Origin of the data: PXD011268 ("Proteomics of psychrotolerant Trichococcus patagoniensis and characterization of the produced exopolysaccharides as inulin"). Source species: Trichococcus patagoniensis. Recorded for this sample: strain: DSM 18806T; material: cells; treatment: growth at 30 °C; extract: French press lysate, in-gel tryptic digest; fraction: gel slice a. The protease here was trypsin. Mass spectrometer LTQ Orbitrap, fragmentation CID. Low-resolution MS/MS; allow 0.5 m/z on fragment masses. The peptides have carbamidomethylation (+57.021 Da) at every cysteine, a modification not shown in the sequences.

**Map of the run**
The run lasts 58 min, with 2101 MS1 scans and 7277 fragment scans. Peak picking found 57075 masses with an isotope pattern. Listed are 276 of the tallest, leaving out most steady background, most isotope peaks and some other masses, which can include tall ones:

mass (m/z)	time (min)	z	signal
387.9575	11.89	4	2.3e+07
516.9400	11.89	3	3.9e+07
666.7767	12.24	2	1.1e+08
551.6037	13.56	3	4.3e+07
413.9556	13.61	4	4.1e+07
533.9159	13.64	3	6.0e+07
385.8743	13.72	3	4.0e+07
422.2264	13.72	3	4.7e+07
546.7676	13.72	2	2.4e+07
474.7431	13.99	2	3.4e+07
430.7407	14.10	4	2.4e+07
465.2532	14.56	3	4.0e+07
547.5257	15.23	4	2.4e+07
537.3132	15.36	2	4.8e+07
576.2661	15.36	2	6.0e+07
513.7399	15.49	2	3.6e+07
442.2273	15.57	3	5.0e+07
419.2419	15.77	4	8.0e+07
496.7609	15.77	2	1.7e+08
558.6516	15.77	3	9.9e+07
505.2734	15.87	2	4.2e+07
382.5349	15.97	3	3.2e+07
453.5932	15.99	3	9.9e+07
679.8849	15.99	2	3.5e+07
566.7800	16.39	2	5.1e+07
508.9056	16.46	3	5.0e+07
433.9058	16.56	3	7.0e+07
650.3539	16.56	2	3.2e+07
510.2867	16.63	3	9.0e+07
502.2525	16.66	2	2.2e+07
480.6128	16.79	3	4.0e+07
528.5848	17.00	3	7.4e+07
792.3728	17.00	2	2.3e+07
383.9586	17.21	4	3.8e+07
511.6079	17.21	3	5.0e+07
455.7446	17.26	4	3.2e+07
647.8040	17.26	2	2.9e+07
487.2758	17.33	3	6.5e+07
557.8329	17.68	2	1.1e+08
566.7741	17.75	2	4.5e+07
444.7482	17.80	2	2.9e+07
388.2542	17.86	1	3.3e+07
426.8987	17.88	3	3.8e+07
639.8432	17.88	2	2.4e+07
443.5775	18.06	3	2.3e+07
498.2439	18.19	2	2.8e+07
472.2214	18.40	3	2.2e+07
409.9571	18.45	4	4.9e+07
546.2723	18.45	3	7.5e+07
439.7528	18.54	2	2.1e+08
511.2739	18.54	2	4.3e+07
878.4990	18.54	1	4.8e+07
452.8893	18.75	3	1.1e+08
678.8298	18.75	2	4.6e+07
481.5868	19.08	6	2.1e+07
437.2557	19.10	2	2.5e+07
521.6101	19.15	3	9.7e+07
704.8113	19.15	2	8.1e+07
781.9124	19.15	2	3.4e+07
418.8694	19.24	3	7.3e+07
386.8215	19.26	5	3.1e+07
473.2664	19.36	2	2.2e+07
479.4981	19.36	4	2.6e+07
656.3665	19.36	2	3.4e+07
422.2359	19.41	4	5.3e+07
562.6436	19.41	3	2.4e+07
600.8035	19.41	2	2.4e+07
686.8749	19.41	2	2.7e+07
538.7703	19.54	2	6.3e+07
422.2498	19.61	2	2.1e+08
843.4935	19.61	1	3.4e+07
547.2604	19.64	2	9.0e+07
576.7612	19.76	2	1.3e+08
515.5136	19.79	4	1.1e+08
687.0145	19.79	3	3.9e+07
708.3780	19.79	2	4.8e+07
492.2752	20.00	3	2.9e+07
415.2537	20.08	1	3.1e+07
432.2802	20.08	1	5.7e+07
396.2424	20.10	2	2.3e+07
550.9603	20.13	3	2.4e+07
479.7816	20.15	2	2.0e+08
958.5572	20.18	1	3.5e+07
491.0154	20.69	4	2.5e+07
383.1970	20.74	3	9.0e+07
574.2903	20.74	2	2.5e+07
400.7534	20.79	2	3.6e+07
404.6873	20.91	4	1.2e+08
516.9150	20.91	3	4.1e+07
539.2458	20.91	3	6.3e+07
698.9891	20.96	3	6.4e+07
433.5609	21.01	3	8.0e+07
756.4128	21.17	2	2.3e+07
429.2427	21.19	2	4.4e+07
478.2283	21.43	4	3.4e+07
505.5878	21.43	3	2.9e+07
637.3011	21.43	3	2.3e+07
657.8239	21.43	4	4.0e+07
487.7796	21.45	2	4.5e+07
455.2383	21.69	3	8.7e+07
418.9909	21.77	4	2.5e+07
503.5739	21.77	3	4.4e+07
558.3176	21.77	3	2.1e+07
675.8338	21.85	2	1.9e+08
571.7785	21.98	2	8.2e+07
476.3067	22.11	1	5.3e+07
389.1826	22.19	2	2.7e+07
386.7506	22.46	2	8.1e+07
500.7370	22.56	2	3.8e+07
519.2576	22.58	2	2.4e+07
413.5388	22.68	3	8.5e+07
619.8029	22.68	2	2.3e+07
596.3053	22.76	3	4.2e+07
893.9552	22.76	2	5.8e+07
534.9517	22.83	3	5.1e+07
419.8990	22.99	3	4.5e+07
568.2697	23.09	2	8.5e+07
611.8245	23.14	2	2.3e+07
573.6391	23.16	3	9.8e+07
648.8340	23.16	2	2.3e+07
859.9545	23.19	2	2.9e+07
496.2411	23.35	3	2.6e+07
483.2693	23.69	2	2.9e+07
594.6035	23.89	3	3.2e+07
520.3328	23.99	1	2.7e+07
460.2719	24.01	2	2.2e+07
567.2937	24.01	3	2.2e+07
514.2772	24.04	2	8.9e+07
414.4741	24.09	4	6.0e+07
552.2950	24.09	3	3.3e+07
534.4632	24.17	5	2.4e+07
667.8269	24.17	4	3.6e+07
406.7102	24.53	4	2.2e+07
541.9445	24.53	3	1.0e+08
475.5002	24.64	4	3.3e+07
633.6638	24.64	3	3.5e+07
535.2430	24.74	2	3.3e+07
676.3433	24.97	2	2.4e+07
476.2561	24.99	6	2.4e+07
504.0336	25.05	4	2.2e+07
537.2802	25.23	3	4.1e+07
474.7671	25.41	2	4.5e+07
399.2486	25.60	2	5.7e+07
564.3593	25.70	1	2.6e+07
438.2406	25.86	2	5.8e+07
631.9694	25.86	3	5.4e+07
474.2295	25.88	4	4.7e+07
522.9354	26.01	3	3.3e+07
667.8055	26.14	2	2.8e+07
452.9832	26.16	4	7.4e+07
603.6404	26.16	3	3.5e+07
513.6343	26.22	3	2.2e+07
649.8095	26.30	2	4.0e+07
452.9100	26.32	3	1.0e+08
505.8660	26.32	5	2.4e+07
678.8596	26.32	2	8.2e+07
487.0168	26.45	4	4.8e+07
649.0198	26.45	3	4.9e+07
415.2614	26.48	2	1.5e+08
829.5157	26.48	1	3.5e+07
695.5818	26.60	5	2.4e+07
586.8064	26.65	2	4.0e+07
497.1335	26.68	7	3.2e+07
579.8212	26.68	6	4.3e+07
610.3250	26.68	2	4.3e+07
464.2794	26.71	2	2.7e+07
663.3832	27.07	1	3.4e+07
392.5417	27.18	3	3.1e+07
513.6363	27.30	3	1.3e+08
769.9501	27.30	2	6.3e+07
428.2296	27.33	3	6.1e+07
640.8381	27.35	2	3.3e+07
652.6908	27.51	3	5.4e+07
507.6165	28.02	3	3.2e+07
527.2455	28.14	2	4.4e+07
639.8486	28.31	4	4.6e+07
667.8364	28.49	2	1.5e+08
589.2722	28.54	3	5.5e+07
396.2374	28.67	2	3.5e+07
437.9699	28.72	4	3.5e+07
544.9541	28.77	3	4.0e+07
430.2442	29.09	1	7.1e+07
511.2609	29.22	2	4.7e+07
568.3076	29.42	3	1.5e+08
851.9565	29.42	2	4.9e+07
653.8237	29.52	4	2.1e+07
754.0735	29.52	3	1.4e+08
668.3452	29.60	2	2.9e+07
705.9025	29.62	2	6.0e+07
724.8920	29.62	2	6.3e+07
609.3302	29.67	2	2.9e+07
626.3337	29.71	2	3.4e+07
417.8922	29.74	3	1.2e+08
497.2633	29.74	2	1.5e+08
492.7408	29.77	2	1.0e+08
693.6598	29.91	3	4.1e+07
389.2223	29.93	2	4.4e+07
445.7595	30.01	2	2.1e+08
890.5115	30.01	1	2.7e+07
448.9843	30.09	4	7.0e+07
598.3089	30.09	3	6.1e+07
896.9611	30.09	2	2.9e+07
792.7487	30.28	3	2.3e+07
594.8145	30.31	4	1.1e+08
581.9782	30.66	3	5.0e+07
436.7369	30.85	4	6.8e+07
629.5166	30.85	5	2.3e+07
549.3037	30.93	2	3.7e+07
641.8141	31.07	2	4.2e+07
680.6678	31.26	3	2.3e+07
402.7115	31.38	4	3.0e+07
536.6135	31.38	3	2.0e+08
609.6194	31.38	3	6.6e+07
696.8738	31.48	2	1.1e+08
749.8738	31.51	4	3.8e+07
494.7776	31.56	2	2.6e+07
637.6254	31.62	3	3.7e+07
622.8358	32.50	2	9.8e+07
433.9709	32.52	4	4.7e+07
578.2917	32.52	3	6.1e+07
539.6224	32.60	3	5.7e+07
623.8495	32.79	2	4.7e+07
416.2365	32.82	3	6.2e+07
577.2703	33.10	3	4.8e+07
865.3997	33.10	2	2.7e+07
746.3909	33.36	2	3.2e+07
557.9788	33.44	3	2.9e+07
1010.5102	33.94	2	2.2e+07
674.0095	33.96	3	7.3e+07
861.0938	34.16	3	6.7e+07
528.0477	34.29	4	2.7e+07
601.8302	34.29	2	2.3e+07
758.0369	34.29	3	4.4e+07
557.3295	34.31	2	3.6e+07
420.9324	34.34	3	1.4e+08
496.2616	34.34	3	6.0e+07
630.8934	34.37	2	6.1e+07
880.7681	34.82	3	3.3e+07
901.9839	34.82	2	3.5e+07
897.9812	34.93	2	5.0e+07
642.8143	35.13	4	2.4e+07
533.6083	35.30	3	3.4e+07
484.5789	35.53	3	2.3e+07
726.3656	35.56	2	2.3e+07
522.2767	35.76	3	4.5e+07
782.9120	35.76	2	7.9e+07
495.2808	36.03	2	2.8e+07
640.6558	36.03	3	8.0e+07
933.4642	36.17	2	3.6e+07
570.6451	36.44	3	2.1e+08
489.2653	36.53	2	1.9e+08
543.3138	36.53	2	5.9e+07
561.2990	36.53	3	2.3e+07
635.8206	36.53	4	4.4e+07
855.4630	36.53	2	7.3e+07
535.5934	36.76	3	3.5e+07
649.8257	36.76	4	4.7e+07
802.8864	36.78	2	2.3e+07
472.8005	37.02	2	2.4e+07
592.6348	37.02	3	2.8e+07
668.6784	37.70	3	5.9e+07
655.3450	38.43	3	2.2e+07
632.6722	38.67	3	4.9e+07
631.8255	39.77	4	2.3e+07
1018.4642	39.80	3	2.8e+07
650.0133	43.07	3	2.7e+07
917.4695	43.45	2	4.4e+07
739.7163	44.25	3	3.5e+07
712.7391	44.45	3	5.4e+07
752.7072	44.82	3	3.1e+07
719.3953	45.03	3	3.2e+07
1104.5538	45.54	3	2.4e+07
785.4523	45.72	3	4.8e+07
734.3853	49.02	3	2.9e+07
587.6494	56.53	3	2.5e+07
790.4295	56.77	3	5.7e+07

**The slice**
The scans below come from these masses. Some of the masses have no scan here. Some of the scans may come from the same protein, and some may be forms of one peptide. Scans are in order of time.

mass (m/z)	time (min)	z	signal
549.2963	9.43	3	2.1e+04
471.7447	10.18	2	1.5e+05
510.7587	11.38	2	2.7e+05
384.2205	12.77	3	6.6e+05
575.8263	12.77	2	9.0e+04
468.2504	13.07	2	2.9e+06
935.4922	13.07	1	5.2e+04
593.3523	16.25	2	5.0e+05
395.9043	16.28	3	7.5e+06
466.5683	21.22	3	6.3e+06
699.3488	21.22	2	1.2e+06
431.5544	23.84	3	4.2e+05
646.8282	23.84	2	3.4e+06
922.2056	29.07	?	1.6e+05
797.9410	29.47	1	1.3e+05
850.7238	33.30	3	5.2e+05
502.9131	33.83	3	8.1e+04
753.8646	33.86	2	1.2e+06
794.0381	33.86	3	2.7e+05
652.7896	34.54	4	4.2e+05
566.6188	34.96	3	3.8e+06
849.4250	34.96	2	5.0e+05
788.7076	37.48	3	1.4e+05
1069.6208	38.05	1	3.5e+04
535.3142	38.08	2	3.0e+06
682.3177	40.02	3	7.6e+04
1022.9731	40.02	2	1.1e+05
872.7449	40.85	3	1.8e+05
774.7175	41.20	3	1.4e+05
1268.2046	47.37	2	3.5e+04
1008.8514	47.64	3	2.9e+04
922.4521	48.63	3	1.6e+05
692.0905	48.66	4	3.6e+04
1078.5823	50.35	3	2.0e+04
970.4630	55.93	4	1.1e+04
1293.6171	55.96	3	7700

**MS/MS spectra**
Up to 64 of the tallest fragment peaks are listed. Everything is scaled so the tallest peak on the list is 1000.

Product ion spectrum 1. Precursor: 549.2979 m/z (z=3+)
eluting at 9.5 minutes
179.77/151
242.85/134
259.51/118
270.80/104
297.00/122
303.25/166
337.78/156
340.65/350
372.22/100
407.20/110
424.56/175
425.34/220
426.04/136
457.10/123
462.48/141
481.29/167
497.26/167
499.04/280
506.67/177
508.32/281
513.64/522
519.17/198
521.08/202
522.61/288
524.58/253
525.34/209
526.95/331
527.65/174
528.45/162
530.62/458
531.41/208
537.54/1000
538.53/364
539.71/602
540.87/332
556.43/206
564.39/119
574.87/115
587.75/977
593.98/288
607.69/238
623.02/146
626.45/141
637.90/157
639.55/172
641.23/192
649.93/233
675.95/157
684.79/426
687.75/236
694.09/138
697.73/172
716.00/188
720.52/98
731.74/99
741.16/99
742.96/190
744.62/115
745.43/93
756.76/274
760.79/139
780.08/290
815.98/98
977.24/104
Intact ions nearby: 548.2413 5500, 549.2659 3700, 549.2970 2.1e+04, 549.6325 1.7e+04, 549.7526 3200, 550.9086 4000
Candidate sequences: no peptide assigned

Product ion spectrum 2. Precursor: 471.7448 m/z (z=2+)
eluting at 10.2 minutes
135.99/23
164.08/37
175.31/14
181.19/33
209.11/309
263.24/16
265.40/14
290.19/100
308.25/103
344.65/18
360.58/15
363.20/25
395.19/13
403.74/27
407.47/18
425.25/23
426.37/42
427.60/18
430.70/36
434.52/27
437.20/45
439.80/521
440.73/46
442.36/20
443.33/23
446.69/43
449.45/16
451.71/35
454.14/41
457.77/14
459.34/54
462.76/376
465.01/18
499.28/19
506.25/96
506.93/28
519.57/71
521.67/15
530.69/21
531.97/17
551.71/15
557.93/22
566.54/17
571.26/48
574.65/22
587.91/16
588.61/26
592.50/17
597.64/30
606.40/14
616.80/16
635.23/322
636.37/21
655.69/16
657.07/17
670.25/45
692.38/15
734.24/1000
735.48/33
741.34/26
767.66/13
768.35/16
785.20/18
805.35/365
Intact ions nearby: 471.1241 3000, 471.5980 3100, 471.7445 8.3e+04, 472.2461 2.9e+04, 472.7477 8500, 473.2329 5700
Candidate sequences:
- HAVEAM(ox)IR - 0.99
Annotation:
m/z 181.19: a(2)
m/z 209.11: b(2)
m/z 290.19: b(3)-H2O
m/z 308.25: b(3)
m/z 437.20: b(4)
m/z 462.76: prec-H2O(2+)
m/z 506.25: y(4)
m/z 635.23: y(5)
m/z 636.37: y(5) iso1
m/z 734.24: y(6)
m/z 805.35: y(7)

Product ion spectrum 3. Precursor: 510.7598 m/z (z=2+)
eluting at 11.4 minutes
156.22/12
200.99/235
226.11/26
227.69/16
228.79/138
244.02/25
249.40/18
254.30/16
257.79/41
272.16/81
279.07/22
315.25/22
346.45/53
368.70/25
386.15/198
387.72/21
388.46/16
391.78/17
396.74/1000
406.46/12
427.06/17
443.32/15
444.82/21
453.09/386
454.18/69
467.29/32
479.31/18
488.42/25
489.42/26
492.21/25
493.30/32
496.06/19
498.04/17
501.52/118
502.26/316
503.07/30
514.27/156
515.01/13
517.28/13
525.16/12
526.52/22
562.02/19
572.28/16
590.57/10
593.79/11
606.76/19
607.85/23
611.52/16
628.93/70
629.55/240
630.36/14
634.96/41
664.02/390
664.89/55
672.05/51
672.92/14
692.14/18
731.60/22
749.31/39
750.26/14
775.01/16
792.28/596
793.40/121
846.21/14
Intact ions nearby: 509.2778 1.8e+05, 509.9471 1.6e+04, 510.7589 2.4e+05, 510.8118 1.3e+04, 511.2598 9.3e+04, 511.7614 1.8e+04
Candidate sequences:
- DIYDKNPR - 0.99
Annotation:
m/z 200.99: a(2)
m/z 228.79: b(2)
m/z 257.79: y(4)(2+)
m/z 272.16: y(2)
m/z 315.25: y(5)(2+)
m/z 386.15: y(3)
m/z 396.74: y(6)(2+)
m/z 453.09: y(7)(2+)
m/z 501.52: prec-H2O(2+)
m/z 514.27: y(4)
m/z 629.55: y(5)
m/z 630.36: y(5) iso1
m/z 749.31: b(6)
m/z 750.26: b(6) iso1
m/z 792.28: y(6)
m/z 793.40: y(6) iso1

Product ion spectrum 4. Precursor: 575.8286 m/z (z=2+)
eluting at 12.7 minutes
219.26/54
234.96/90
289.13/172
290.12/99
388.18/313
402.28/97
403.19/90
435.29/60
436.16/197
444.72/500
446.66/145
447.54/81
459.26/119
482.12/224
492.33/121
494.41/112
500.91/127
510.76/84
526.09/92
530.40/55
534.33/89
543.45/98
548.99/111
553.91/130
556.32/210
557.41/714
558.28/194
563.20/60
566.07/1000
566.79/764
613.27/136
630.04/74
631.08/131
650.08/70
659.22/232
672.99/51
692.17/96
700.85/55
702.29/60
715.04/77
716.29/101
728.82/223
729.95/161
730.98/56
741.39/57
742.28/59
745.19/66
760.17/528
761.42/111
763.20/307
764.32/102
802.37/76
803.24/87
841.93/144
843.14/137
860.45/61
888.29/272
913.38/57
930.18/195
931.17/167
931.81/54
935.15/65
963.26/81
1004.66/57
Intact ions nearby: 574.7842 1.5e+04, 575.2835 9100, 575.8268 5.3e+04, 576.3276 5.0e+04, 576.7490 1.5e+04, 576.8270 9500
Candidate sequences:
- YVKTSLAPGSK - 0.99
Annotation:
m/z 234.96: a(2)
m/z 388.18: y(4)
m/z 444.72: y(9)(2+)
m/z 459.26: b(9)(2+) or y(5)
m/z 566.79: prec-H2O(2+)
m/z 659.22: y(7)
m/z 692.17: b(6)
m/z 742.28: y(8)-H2O
m/z 745.19: b(7)-H2O
m/z 760.17: y(8)
m/z 763.20: b(7)
m/z 764.32: b(7) iso1
m/z 860.45: b(8)
m/z 888.29: y(9)

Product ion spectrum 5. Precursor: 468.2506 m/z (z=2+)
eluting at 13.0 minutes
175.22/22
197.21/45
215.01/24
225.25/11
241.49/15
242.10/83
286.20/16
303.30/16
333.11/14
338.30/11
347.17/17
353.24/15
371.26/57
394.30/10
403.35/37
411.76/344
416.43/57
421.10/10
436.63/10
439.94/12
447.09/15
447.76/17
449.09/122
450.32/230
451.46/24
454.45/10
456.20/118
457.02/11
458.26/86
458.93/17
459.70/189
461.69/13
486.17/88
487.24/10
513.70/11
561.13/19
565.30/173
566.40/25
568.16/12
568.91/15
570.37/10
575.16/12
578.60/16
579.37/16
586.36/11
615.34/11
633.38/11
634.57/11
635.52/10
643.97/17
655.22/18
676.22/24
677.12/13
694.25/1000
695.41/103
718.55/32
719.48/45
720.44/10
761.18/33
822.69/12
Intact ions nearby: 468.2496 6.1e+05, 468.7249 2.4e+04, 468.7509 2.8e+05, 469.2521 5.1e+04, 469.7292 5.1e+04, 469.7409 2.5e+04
Candidate sequences:
- LKEDFQR - 0.99
Annotation:
m/z 175.22: y(1)
m/z 242.10: b(2)
m/z 371.26: b(3)
m/z 411.76: y(6)(2+)
m/z 450.32: y(3)
m/z 451.46: y(3) iso1
m/z 458.26: a(4)
m/z 486.17: b(4)
m/z 487.24: b(4) iso1
m/z 565.30: y(4)
m/z 566.40: y(4) iso1
m/z 676.22: y(5)-H2O
m/z 677.12: y(5)-H2O iso1
m/z 694.25: y(5)
m/z 695.41: y(5) iso1
m/z 761.18: b(6)

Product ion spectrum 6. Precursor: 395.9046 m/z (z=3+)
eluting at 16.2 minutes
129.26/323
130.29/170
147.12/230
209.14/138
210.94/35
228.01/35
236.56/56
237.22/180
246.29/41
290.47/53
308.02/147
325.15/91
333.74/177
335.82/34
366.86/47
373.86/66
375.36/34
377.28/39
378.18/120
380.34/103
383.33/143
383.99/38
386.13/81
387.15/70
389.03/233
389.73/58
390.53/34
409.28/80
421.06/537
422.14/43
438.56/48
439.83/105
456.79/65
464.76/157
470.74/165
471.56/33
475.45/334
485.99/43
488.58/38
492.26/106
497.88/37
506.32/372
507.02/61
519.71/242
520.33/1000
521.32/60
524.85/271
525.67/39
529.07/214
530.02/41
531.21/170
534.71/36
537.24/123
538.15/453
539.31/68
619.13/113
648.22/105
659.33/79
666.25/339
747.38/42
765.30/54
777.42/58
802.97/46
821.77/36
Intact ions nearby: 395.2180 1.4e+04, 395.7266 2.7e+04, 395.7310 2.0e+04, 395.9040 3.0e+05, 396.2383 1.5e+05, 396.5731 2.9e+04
Candidate sequences:
- HVAIVKEYVK - 0.99
Annotation:
m/z 147.12: y(1)
m/z 209.14: a(2)
m/z 228.01: y(2)-H2O
m/z 308.02: b(3)
m/z 333.74: y(5)(2+)
m/z 380.34: b(7)-H2O(2+)
m/z 383.33: y(6)(2+)
m/z 389.03: b(7)(2+)
m/z 409.28: y(3)
m/z 421.06: b(4)
m/z 422.14: b(4) iso1
m/z 439.83: y(7)(2+)
m/z 470.74: b(8)(2+)
m/z 475.45: y(8)(2+)
m/z 520.33: b(9)(2+) or b(5)
m/z 524.85: y(9)(2+)
m/z 538.15: y(4)
m/z 539.31: y(4) iso1
m/z 648.22: b(6)
m/z 666.25: y(5)
m/z 765.30: y(6)
m/z 777.42: b(7)

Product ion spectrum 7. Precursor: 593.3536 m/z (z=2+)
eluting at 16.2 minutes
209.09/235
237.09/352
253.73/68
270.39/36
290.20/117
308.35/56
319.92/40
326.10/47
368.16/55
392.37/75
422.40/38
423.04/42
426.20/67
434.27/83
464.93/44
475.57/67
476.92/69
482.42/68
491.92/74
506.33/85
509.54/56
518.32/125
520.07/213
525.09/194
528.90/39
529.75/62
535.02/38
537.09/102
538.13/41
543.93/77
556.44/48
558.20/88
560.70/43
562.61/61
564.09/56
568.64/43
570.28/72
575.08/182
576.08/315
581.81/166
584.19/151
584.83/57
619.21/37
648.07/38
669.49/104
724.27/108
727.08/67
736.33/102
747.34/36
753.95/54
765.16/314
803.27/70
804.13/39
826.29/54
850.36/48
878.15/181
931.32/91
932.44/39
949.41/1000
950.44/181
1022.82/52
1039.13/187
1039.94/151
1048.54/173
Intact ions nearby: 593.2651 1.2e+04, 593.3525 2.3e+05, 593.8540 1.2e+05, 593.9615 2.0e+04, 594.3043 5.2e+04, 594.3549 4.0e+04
Candidate sequences:
- HVAIVKEYVK - 0.99
Annotation:
m/z 209.09: a(2)
m/z 237.09: b(2)
m/z 520.07: b(5) or y(4)-H2O
m/z 525.09: y(9)(2+)
m/z 584.19: prec-H2O(2+)
m/z 747.34: y(6)-H2O
m/z 765.16: y(6)
m/z 878.15: y(7)
m/z 931.32: y(8)-H2O
m/z 949.41: y(8)
m/z 950.44: y(8) iso1
m/z 1048.54: y(9)

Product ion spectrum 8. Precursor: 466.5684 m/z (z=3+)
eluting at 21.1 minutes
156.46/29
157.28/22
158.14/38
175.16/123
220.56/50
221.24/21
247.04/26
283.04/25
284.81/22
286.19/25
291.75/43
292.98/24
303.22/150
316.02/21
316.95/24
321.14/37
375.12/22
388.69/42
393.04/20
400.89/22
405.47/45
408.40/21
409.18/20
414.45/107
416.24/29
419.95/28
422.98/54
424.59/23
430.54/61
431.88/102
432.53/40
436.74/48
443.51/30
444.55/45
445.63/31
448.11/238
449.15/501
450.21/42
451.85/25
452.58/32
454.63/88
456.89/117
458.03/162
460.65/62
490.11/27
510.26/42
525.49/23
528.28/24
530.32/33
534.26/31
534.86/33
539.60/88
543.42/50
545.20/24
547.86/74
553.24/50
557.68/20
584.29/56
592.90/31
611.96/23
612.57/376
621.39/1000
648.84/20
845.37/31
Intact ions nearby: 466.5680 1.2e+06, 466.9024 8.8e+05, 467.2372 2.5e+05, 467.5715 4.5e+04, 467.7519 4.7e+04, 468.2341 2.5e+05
Candidate sequences:
- GVGVRDFNSYGAR - 0.99
Annotation:
m/z 175.16: y(1)
m/z 303.22: y(3)
m/z 414.45: b(8)-H2O(2+)
m/z 449.15: y(4)-NH3
m/z 450.21: y(4)-NH3 iso1
m/z 458.03: b(9)-H2O(2+)
m/z 553.24: y(5)
m/z 584.29: b(6)
m/z 612.57: b(12)(2+)
m/z 621.39: y(11)(2+)
m/z 845.37: b(8)

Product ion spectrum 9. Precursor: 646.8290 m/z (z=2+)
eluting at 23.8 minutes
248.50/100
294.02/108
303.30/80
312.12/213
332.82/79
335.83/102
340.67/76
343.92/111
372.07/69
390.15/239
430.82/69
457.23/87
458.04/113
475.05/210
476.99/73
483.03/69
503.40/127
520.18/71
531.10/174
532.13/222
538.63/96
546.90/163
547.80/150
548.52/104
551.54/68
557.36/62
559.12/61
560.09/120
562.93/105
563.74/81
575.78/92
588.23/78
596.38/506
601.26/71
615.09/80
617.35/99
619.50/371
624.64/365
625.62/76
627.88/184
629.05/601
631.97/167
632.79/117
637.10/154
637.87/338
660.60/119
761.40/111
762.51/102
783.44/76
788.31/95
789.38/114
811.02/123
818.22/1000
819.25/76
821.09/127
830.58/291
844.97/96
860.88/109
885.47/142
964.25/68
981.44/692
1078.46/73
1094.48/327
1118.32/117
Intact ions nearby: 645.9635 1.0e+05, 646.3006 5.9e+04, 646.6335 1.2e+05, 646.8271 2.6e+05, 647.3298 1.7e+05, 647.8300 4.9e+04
Candidate sequences:
- TPLYGEELSQR - 0.99
Annotation:
m/z 294.02: b(3)-H2O
m/z 303.30: y(2)
m/z 312.12: b(3)
m/z 390.15: y(3)
m/z 457.23: b(4)-H2O
m/z 475.05: b(4)
m/z 503.40: y(4)
m/z 532.13: b(5)
m/z 596.38: y(10)(2+)
m/z 637.87: prec-H2O(2+)
m/z 761.40: y(6)
m/z 818.22: y(7)
m/z 819.25: y(7) iso1
m/z 885.47: b(8)-H2O
m/z 964.25: y(8)-NH3
m/z 981.44: y(8)
m/z 1094.48: y(9)
m/z 1118.32: b(10)

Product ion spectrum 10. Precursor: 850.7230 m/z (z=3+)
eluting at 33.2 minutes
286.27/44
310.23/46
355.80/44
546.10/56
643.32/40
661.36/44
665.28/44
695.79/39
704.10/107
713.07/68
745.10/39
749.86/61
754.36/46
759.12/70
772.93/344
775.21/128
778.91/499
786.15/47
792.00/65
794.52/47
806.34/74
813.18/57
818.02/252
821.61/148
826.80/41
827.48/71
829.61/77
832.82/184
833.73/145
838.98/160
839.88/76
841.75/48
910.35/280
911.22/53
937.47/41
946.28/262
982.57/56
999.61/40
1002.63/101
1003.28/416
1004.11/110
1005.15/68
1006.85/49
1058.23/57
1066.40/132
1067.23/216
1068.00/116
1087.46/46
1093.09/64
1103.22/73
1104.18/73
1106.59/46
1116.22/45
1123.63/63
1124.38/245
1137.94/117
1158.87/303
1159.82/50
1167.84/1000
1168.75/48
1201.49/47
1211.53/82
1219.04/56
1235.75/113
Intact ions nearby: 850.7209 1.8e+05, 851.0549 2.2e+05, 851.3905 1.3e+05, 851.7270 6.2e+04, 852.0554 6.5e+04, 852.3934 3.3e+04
Candidate sequences:
- SESNQNAIASFSLNGHQYEYYK - 0.99
Annotation:
m/z 310.23: y(2)
m/z 643.32: b(6)-NH3
m/z 772.93: y(20)-H2O(3+)
m/z 775.21: y(12)(2+)
m/z 778.91: y(20)(3+)
m/z 829.61: b(16)(2+)
m/z 910.35: y(15)(2+)
m/z 946.28: y(16)(2+)
m/z 1002.63: b(10)
m/z 1003.28: y(17)(2+)
m/z 1067.23: y(18)(2+)
m/z 1087.46: y(8)
m/z 1124.38: y(19)(2+)
m/z 1167.84: y(20)(2+)
m/z 1201.49: y(9)

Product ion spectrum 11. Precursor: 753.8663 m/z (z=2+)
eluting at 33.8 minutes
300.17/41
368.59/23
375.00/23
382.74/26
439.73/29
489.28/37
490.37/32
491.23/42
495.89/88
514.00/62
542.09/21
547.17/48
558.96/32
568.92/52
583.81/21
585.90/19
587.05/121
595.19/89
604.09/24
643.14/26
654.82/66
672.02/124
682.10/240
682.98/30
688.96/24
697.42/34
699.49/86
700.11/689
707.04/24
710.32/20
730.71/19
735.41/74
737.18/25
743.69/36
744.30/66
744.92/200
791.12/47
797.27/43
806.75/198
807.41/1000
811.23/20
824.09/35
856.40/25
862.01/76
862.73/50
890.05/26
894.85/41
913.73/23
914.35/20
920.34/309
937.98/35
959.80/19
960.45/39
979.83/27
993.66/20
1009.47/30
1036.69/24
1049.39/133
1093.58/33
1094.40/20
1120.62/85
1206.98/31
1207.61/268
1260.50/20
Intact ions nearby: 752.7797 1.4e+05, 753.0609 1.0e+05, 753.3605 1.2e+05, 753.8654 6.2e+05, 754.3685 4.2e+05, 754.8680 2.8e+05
Candidate sequences:
- LWSAEIPYGDEAR - 0.99
Annotation:
m/z 300.17: b(2)
m/z 375.00: y(3)
m/z 547.17: y(5)
m/z 587.05: b(5)
m/z 595.19: y(11)-H2O(2+)
m/z 682.10: b(6)-H2O
m/z 682.98: b(6)-H2O iso1
m/z 697.42: y(12)(2+)
m/z 700.11: b(6)
m/z 710.32: y(6)
m/z 744.92: prec-H2O(2+)
m/z 797.27: b(7)
m/z 807.41: y(7)
m/z 920.34: y(8)
m/z 960.45: b(8)
m/z 1049.39: y(9)
m/z 1120.62: y(10)
m/z 1207.61: y(11)

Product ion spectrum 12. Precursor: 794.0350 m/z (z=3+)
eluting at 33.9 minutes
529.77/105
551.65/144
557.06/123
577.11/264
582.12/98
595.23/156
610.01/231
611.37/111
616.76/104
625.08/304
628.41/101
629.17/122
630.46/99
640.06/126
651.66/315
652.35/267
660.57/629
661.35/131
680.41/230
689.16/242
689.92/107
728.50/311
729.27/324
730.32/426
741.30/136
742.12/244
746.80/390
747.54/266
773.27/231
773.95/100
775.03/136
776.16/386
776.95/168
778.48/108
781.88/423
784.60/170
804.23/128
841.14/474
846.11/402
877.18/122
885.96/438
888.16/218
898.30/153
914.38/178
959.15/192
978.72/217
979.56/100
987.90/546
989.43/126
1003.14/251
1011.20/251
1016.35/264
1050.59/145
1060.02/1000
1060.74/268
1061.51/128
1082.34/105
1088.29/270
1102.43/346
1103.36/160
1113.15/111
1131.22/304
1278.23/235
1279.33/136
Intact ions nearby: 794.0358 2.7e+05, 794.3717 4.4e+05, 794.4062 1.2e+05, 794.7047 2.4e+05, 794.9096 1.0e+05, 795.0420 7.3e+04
Candidate sequences:
- YRQNGTGLVIFAGDDYGM(ox)GSSR - 0.99
Annotation:
m/z 551.65: b(10)(2+)
m/z 610.01: y(6)
m/z 625.08: b(11)(2+)
m/z 660.57: b(12)(2+)
m/z 689.16: b(13)(2+)
m/z 746.80: b(14)(2+)
m/z 773.27: y(7)
m/z 804.23: b(15)(2+)
m/z 885.96: b(16)(2+)
m/z 888.16: y(8)
m/z 914.38: b(17)(2+)
m/z 987.90: b(18)(2+)
m/z 989.43: b(9)
m/z 1003.14: y(9)
m/z 1016.35: b(19)(2+)
m/z 1060.02: b(20)(2+) or y(10)
m/z 1102.43: b(10)
m/z 1131.22: y(11)
m/z 1278.23: y(12)
m/z 1279.33: y(12) iso1

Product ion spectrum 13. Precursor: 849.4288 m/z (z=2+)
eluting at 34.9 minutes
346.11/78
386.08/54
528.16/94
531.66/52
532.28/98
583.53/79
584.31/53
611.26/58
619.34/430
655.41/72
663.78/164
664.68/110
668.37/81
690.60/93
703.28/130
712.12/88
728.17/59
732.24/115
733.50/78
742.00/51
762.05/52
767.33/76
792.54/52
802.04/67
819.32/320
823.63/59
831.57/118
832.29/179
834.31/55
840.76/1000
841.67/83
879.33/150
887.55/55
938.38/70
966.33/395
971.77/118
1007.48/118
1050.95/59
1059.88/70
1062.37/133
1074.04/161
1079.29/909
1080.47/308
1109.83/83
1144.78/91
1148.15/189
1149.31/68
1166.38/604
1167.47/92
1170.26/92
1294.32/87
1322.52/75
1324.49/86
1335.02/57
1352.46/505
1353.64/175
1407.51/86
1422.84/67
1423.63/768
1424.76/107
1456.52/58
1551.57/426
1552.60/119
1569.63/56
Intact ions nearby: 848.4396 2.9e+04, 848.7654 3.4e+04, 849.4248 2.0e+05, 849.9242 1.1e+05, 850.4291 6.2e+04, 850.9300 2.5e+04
Candidate sequences:
- NQERYQFLSWAQK - 0.99
Annotation:
m/z 346.11: y(3)
m/z 528.16: b(4)
m/z 532.28: y(4)
m/z 619.34: y(5)
m/z 663.78: y(10)(2+)
m/z 712.12: b(11)(2+)
m/z 728.17: y(11)(2+)
m/z 732.24: y(6)
m/z 792.54: y(12)(2+)
m/z 802.04: b(6)-NH3
m/z 819.32: b(6)
m/z 840.76: prec-H2O(2+)
m/z 879.33: y(7)
m/z 938.38: a(7)
m/z 966.33: b(7)
m/z 1007.48: y(8)
m/z 1062.37: b(8)-NH3
m/z 1079.29: b(8)
m/z 1080.47: b(8) iso1
m/z 1166.38: b(9)
m/z 1167.47: b(9) iso1
m/z 1170.26: y(9)
m/z 1324.49: a(10)
m/z 1352.46: b(10)
m/z 1353.64: b(10) iso1
m/z 1423.63: b(11)
m/z 1424.76: b(11) iso1
m/z 1551.57: b(12)
m/z 1552.60: b(12) iso1

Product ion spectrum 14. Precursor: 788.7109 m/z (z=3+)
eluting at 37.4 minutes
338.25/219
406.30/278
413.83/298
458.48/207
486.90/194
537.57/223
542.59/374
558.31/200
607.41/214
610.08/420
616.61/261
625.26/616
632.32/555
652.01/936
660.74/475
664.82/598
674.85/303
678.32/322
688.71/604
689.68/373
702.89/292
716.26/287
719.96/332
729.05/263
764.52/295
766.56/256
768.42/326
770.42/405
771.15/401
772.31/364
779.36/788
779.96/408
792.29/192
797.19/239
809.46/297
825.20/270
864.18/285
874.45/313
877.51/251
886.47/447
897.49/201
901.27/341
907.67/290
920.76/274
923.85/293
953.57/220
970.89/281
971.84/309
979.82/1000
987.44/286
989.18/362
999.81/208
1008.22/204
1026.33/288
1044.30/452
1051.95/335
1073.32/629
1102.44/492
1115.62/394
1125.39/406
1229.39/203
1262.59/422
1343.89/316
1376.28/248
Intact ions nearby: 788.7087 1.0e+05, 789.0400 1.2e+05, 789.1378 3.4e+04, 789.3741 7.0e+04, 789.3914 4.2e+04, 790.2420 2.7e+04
Relative to scan 12, this peptide measures about 15.97 Da lighter. Recurring here: that scan's b(10), b(11)(2+) and b(12)(2+). Shifted by that mass, divided by the ion's charge: scan 12's b(18)(2+) to 979.82, b(19)(2+) to 1008.22, y(9) to 987.44, y(12) to 1262.59.
Candidate sequences:
- YRQNGTGLVIFAGDDYGMGSSR - 0.90
Annotation:
m/z 406.30: y(4)
m/z 558.31: y(11)(2+)
m/z 625.26: b(11)(2+)
m/z 660.74: b(12)(2+)
m/z 688.71: y(13)(2+)
m/z 970.89: b(18)-H2O(2+)
m/z 979.82: b(18)(2+)
m/z 987.44: y(9)
m/z 1008.22: b(19)(2+)
m/z 1026.33: y(10)-H2O
m/z 1044.30: y(10)
m/z 1051.95: b(20)(2+)
m/z 1102.44: b(10)
m/z 1262.59: y(12)

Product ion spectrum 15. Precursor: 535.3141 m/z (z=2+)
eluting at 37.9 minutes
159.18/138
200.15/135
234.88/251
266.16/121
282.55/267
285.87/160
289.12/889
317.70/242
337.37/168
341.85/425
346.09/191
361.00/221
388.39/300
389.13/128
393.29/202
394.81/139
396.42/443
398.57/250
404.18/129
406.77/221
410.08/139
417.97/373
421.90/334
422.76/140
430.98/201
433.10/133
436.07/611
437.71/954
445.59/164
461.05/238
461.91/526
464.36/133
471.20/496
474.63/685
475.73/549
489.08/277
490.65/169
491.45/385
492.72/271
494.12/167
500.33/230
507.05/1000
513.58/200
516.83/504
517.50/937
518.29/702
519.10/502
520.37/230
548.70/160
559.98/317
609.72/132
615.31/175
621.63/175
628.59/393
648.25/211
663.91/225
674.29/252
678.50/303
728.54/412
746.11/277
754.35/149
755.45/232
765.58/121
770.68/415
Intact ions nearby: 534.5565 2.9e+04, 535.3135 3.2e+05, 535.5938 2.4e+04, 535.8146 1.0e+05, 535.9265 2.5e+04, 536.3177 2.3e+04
Candidate sequences:
- NGGILPMVIR - 0.90
Annotation:
m/z 500.33: y(4)-H2O
m/z 615.31: y(5)
m/z 728.54: y(6)

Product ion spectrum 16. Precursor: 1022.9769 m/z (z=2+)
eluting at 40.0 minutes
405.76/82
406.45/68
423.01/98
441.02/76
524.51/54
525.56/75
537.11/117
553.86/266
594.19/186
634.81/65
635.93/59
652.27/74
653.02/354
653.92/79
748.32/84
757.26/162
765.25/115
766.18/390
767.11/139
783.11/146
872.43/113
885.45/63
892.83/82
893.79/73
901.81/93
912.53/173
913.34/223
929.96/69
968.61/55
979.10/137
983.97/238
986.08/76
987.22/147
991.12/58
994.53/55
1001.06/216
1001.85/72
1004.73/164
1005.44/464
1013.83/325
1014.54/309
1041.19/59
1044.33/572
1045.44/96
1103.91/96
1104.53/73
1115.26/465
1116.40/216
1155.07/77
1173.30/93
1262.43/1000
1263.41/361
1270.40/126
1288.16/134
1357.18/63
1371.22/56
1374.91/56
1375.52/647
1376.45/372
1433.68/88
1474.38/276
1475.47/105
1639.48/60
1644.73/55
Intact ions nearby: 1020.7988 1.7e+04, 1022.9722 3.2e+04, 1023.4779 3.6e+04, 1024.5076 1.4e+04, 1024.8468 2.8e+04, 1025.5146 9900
Against scan 14, the neutral mass is about 319.17 Da lighter. Recurring here: that scan's y(9), y(10) and y(12).
Candidate sequences:
- QNGTGLVIFAGDDYGMGSSR - 0.99
Annotation:
m/z 441.02: b(5)-NH3
m/z 537.11: y(5)
m/z 594.19: y(6)
m/z 652.27: b(7)-H2O
m/z 757.26: y(7)
m/z 765.25: b(8)-H2O
m/z 872.43: y(8)
m/z 892.83: y(18)-H2O(2+)
m/z 901.81: y(18)(2+)
m/z 913.34: b(9)-NH3
m/z 987.22: y(9)
m/z 1013.83: prec-H2O(2+)
m/z 1044.33: y(10)
m/z 1045.44: y(10) iso1
m/z 1115.26: y(11)
m/z 1116.40: y(11) iso1
m/z 1262.43: y(12)
m/z 1263.41: y(12) iso1
m/z 1270.40: b(13)-H2O
m/z 1375.52: y(13)
m/z 1376.45: y(13) iso1
m/z 1644.73: y(16)

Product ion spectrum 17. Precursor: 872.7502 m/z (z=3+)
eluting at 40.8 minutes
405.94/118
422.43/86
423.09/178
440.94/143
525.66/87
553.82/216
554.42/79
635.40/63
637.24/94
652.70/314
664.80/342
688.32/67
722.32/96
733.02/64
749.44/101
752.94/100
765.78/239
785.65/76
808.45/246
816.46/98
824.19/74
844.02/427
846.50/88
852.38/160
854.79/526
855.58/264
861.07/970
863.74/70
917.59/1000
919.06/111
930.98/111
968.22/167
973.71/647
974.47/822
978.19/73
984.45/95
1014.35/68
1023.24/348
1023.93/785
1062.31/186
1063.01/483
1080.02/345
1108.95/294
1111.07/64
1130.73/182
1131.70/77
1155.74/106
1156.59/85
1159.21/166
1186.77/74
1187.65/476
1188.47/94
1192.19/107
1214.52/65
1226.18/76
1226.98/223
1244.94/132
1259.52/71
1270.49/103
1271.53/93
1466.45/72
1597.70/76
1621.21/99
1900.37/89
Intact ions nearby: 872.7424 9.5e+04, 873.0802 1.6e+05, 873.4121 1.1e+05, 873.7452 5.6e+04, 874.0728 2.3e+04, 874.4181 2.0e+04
Candidate sequences:
- QNGTGLVIFAGDDYGMGSSRDWAAK - 0.99
Annotation:
m/z 664.80: y(12)(2+)
m/z 722.32: y(13)(2+)
m/z 808.45: y(15)(2+)
m/z 816.46: y(7)-NH3
m/z 844.02: y(16)(2+)
m/z 917.59: y(17)(2+)
m/z 973.71: y(18)(2+)
m/z 984.45: b(10)-NH3
m/z 1023.93: y(19)(2+)
m/z 1080.02: y(20)(2+)
m/z 1108.95: y(21)(2+)
m/z 1159.21: y(22)(2+)
m/z 1187.65: y(23)(2+)
m/z 1226.98: b(24)-H2O(2+) or b(24)-NH3(2+)
m/z 1244.94: y(24)(2+)
m/z 1597.70: y(15)-H2O

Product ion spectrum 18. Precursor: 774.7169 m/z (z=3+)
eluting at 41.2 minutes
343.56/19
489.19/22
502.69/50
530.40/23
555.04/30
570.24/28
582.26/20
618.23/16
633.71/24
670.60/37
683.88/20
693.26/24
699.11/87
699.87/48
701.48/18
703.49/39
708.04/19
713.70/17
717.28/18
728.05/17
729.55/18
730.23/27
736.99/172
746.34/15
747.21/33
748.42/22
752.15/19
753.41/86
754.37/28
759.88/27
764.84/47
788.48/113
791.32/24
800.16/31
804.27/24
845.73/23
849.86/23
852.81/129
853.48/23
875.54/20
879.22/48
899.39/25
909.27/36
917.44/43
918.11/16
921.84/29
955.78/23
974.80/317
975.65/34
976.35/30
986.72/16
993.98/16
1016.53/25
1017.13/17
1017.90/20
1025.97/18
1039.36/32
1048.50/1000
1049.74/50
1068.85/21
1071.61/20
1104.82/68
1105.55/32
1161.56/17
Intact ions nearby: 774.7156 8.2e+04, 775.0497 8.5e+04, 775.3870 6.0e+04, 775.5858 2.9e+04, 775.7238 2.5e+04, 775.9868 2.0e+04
Candidate sequences:
- ILM(ox)DEEGLTWDQAWEITKK - 0.99
Annotation:
m/z 489.19: b(4)
m/z 703.49: y(11)(2+)
m/z 736.99: y(18)(3+)
m/z 747.21: b(6)
m/z 788.48: y(13)(2+)
m/z 852.81: b(14)(2+) or y(14)(2+)
m/z 899.39: b(8)-H2O
m/z 974.80: y(16)(2+)
m/z 1048.50: y(17)(2+)

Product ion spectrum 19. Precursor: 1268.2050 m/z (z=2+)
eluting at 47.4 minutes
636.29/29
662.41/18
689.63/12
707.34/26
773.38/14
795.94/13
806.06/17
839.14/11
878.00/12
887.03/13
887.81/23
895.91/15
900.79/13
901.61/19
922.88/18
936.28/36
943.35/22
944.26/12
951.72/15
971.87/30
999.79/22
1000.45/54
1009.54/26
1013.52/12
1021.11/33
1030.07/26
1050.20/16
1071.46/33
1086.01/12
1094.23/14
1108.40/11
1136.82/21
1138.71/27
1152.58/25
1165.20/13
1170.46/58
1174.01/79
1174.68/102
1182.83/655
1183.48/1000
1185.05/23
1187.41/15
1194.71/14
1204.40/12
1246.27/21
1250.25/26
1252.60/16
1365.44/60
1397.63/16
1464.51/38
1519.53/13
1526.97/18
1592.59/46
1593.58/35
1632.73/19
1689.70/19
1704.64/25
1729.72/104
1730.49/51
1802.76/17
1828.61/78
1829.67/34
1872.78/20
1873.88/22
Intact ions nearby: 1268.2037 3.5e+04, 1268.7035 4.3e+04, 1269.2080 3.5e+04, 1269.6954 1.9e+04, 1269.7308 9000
Candidate sequences:
- AVPPATGIVHQVNIEYLASVVTEK - 0.99
Annotation:
m/z 707.34: b(8)
m/z 943.35: b(10)
m/z 944.26: b(10) iso1
m/z 999.79: y(18)(2+)
m/z 1009.54: y(9)
m/z 1071.46: b(11)
m/z 1152.58: b(12)-H2O
m/z 1170.46: b(12)
m/z 1174.01: y(22)-H2O(2+)
m/z 1183.48: y(22)(2+)
m/z 1365.44: y(12)
m/z 1464.51: y(13)
m/z 1592.59: y(14)
m/z 1593.58: y(14) iso1
m/z 1729.72: y(15)
m/z 1828.61: y(16)
m/z 1829.67: y(16) iso1

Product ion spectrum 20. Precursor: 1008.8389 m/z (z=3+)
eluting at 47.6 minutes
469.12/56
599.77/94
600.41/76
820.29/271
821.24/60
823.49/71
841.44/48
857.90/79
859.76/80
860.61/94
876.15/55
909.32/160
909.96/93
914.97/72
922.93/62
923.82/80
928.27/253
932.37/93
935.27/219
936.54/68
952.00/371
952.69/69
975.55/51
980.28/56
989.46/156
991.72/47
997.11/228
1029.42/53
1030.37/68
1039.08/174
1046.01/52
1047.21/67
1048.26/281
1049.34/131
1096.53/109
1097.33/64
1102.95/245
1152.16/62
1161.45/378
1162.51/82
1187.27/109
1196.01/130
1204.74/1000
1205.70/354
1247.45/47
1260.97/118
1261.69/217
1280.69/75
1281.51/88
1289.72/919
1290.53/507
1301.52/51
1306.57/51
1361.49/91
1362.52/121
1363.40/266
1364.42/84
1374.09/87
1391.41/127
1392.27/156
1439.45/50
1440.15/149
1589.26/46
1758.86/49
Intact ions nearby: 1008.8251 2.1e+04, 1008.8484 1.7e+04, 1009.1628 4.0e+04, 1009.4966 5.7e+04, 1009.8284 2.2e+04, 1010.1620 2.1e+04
Candidate sequences:
- GNAGFGLSEDETEKEVSLILDGEEVKMK - 0.99
Annotation:
m/z 820.29: y(7)
m/z 821.24: y(7) iso1
m/z 859.76: y(15)(2+)
m/z 876.15: b(17)(2+)
m/z 909.32: y(24)(3+)
m/z 914.97: y(16)-H2O(2+)
m/z 928.27: y(25)(3+)
m/z 932.37: b(18)(2+)
m/z 935.27: y(8)
m/z 952.00: y(26)(3+)
m/z 989.46: b(19)(2+)
m/z 1039.08: y(18)(2+)
m/z 1048.26: y(9)
m/z 1049.34: y(9) iso1
m/z 1096.53: y(19)(2+)
m/z 1102.95: b(21)(2+)
m/z 1152.16: y(20)-H2O(2+)
m/z 1161.45: y(10)
m/z 1162.51: y(10) iso1
m/z 1187.27: b(23)-H2O(2+) or b(23)-NH3(2+)
m/z 1204.74: y(21)(2+)
m/z 1260.97: y(22)(2+) or b(24)(2+)
m/z 1280.69: y(23)-H2O(2+)
m/z 1289.72: y(23)(2+)
m/z 1361.49: y(12)
m/z 1363.40: y(24)(2+)
m/z 1374.09: b(26)(2+)
m/z 1391.41: y(25)(2+)
m/z 1440.15: b(27)(2+)

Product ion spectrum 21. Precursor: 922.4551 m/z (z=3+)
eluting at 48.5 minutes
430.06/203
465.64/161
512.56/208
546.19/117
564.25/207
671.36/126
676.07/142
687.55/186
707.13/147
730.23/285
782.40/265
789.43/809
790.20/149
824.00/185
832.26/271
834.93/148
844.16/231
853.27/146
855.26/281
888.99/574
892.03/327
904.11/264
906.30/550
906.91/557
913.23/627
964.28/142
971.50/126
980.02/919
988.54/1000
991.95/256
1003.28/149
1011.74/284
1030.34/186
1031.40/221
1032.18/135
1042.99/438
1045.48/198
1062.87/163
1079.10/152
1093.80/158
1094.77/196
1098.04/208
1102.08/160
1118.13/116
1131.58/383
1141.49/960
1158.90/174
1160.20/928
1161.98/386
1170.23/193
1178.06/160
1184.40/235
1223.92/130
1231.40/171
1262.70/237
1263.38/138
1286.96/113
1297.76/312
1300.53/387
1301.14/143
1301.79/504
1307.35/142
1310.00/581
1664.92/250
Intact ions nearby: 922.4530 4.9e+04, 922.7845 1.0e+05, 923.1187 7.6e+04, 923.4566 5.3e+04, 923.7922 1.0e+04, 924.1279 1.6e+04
Relative to scan 20, this peptide measures about 259.15 Da lighter. Shifted by that mass, divided by the ion's charge: that scan's y(8) to 676.07 (y(6) here), y(9) to 789.43 (y(7) here), y(15)(2+) to 730.23 (y(13)(2+) here), y(23)(2+) to 1160.20 (y(21)(2+) here).
Candidate sequences:
- GNAGFGLSEDETEKEVSLILDGEEVK - 0.90
Annotation:
m/z 676.07: y(6)
m/z 730.23: y(13)(2+)
m/z 789.43: y(7)
m/z 832.26: b(16)(2+)
m/z 980.02: b(19)-H2O(2+)
m/z 1031.40: y(18)(2+)
m/z 1045.48: b(20)(2+)
m/z 1131.58: y(20)(2+) or b(22)(2+)
m/z 1160.20: y(21)(2+)
m/z 1297.76: y(24)(2+)
m/z 1301.14: b(25)-H2O(2+)
m/z 1307.35: b(13)
m/z 1310.00: b(25)(2+)

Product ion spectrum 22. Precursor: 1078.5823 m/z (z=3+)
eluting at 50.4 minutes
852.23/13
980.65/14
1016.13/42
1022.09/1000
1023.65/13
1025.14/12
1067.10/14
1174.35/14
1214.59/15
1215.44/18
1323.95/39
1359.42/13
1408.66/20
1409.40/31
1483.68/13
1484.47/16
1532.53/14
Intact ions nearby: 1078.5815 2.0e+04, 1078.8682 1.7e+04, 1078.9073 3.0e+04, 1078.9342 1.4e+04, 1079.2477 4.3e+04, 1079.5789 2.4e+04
Candidate sequences:
- AVPPATGIVHQVNIEYLASVVTEKAIDENR - 0.60
Annotation:
m/z 1022.09: y(28)(3+)

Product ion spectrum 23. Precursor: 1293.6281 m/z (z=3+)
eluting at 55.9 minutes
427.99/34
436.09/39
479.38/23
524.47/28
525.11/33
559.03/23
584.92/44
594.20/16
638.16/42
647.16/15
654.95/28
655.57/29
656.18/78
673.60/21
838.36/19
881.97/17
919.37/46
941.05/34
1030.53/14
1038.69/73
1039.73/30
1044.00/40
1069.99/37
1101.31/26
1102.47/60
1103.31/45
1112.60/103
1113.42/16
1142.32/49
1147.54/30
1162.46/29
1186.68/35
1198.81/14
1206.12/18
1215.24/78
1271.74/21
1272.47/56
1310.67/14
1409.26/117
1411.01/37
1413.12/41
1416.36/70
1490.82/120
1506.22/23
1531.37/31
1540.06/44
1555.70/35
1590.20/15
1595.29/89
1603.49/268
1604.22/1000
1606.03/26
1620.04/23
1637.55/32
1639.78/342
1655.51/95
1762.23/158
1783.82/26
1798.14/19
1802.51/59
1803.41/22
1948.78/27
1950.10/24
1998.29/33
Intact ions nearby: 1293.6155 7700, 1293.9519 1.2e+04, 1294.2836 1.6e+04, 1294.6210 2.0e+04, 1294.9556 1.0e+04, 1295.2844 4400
Candidate sequences:
- ATIANMAPEYGATCGFFPVDDEVLNYLTLTGRDEK - 0.90
Annotation:
m/z 656.18: b(7)-NH3
m/z 919.37: y(8)
m/z 1101.31: b(11)-H2O
m/z 1102.47: b(11)-NH3
m/z 1103.31: b(11)-NH3 iso1
m/z 1112.60: y(19)(2+)
m/z 1162.46: a(12)
m/z 1409.26: y(25)(2+)
m/z 1490.82: y(26)(2+)
m/z 1604.22: y(28)(2+)
m/z 1637.55: b(16)-H2O
m/z 1655.51: b(16)
m/z 1762.23: y(31)(2+)

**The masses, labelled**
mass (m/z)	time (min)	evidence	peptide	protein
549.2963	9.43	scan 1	unknown	-
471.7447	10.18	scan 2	HAVEAM(ox)IR	Aconitate hydratase (A0A2T5IRD3)
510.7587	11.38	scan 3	DIYDKNPR	Alpha-1,4 glucan phosphorylase (A0A2T5IN29)
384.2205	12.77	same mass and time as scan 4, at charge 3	YVKTSLAPGSK	Aconitate hydratase (A0A2T5IRD3)
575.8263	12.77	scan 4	YVKTSLAPGSK	Aconitate hydratase (A0A2T5IRD3)
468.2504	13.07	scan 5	LKEDFQR	Aconitate hydratase (A0A2T5IRD3)
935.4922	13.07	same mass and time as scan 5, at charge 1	LKEDFQR	Aconitate hydratase (A0A2T5IRD3)
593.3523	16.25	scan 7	HVAIVKEYVK	Aconitate hydratase (A0A2T5IRD3)
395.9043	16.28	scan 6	HVAIVKEYVK	Aconitate hydratase (A0A2T5IRD3)
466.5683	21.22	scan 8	GVGVRDFNSYGAR	Aconitate hydratase (A0A2T5IRD3)
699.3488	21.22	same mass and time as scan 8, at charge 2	GVGVRDFNSYGAR	Aconitate hydratase (A0A2T5IRD3)
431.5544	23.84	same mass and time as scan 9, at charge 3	TPLYGEELSQR	Alpha-1,4 glucan phosphorylase (A0A2T5IN29)
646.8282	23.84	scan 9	TPLYGEELSQR	Alpha-1,4 glucan phosphorylase (A0A2T5IN29)
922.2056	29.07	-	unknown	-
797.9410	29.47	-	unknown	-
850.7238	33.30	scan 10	SESNQNAIASFSLNGHQYEYYK	Aconitate hydratase (A0A2T5IRD3)
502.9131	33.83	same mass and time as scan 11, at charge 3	LWSAEIPYGDEAR	Alpha-1,4 glucan phosphorylase (A0A2T5IN29)
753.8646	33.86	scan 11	LWSAEIPYGDEAR	Alpha-1,4 glucan phosphorylase (A0A2T5IN29)
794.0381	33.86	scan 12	YRQNGTGLVIFAGDDYGM(ox)GSSR	Aconitate hydratase (A0A2T5IRD3)
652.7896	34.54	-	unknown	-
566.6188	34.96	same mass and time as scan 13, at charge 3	NQERYQFLSWAQK	Aconitate hydratase (A0A2T5IRD3)
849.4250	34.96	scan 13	NQERYQFLSWAQK	Aconitate hydratase (A0A2T5IRD3)
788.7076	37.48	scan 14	YRQNGTGLVIFAGDDYGMGSSR	Aconitate hydratase (A0A2T5IRD3)
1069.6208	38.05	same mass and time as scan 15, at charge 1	NGGILPMVIR	Aconitate hydratase (A0A2T5IRD3)
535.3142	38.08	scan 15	NGGILPMVIR	Aconitate hydratase (A0A2T5IRD3)
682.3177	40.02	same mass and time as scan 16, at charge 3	QNGTGLVIFAGDDYGMGSSR	Aconitate hydratase (A0A2T5IRD3)
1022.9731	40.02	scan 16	QNGTGLVIFAGDDYGMGSSR	Aconitate hydratase (A0A2T5IRD3)
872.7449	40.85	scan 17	QNGTGLVIFAGDDYGMGSSRDWAAK	Aconitate hydratase (A0A2T5IRD3)
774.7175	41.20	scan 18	ILM(ox)DEEGLTWDQAWEITKK	Alpha-1,4 glucan phosphorylase (A0A2T5IN29)
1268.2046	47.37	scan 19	AVPPATGIVHQVNIEYLASVVTEK	Aconitate hydratase (A0A2T5IRD3)
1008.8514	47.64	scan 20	GNAGFGLSEDETEKEVSLILDGEEVKMK	Aconitate hydratase (A0A2T5IRD3)
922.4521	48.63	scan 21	GNAGFGLSEDETEKEVSLILDGEEVK	Aconitate hydratase (A0A2T5IRD3)
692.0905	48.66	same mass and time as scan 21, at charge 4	GNAGFGLSEDETEKEVSLILDGEEVK	Aconitate hydratase (A0A2T5IRD3)
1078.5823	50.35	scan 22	AVPPATGIVHQVNIEYLASVVTEKAIDENR (uncertain)	Aconitate hydratase (A0A2T5IRD3), if the peptide is right
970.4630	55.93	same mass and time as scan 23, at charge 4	ATIANMAPEYGATCGFFPVDDEVLNYLTLTGRDEK	Aconitate hydratase (A0A2T5IRD3)
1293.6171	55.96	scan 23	ATIANMAPEYGATCGFFPVDDEVLNYLTLTGRDEK	Aconitate hydratase (A0A2T5IRD3)

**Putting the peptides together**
- Scans 2, 4, 5, 6, 7, 8, 10, 12, 13, 14, 15, 16, 17, 19, 20, 21 and 23: 15 peptides of Aconitate hydratase (C8U37_101223, A0A2T5IRD3). These scans cover residues 2-23, 153-165, 172-195, 302-346, 391-397, 404-431, 472-482, 600-607, 706-718, 766-792 and 887-896 of its 903 residues. Scan 22 may belong here too.
- Scans 3, 9, 11 and 18: 4 peptides of Alpha-1,4 glucan phosphorylase (C8U37_105122, A0A2T5IN29). These scans cover residues 230-242, 324-342, 387-397 and 698-705 of its 799 residues.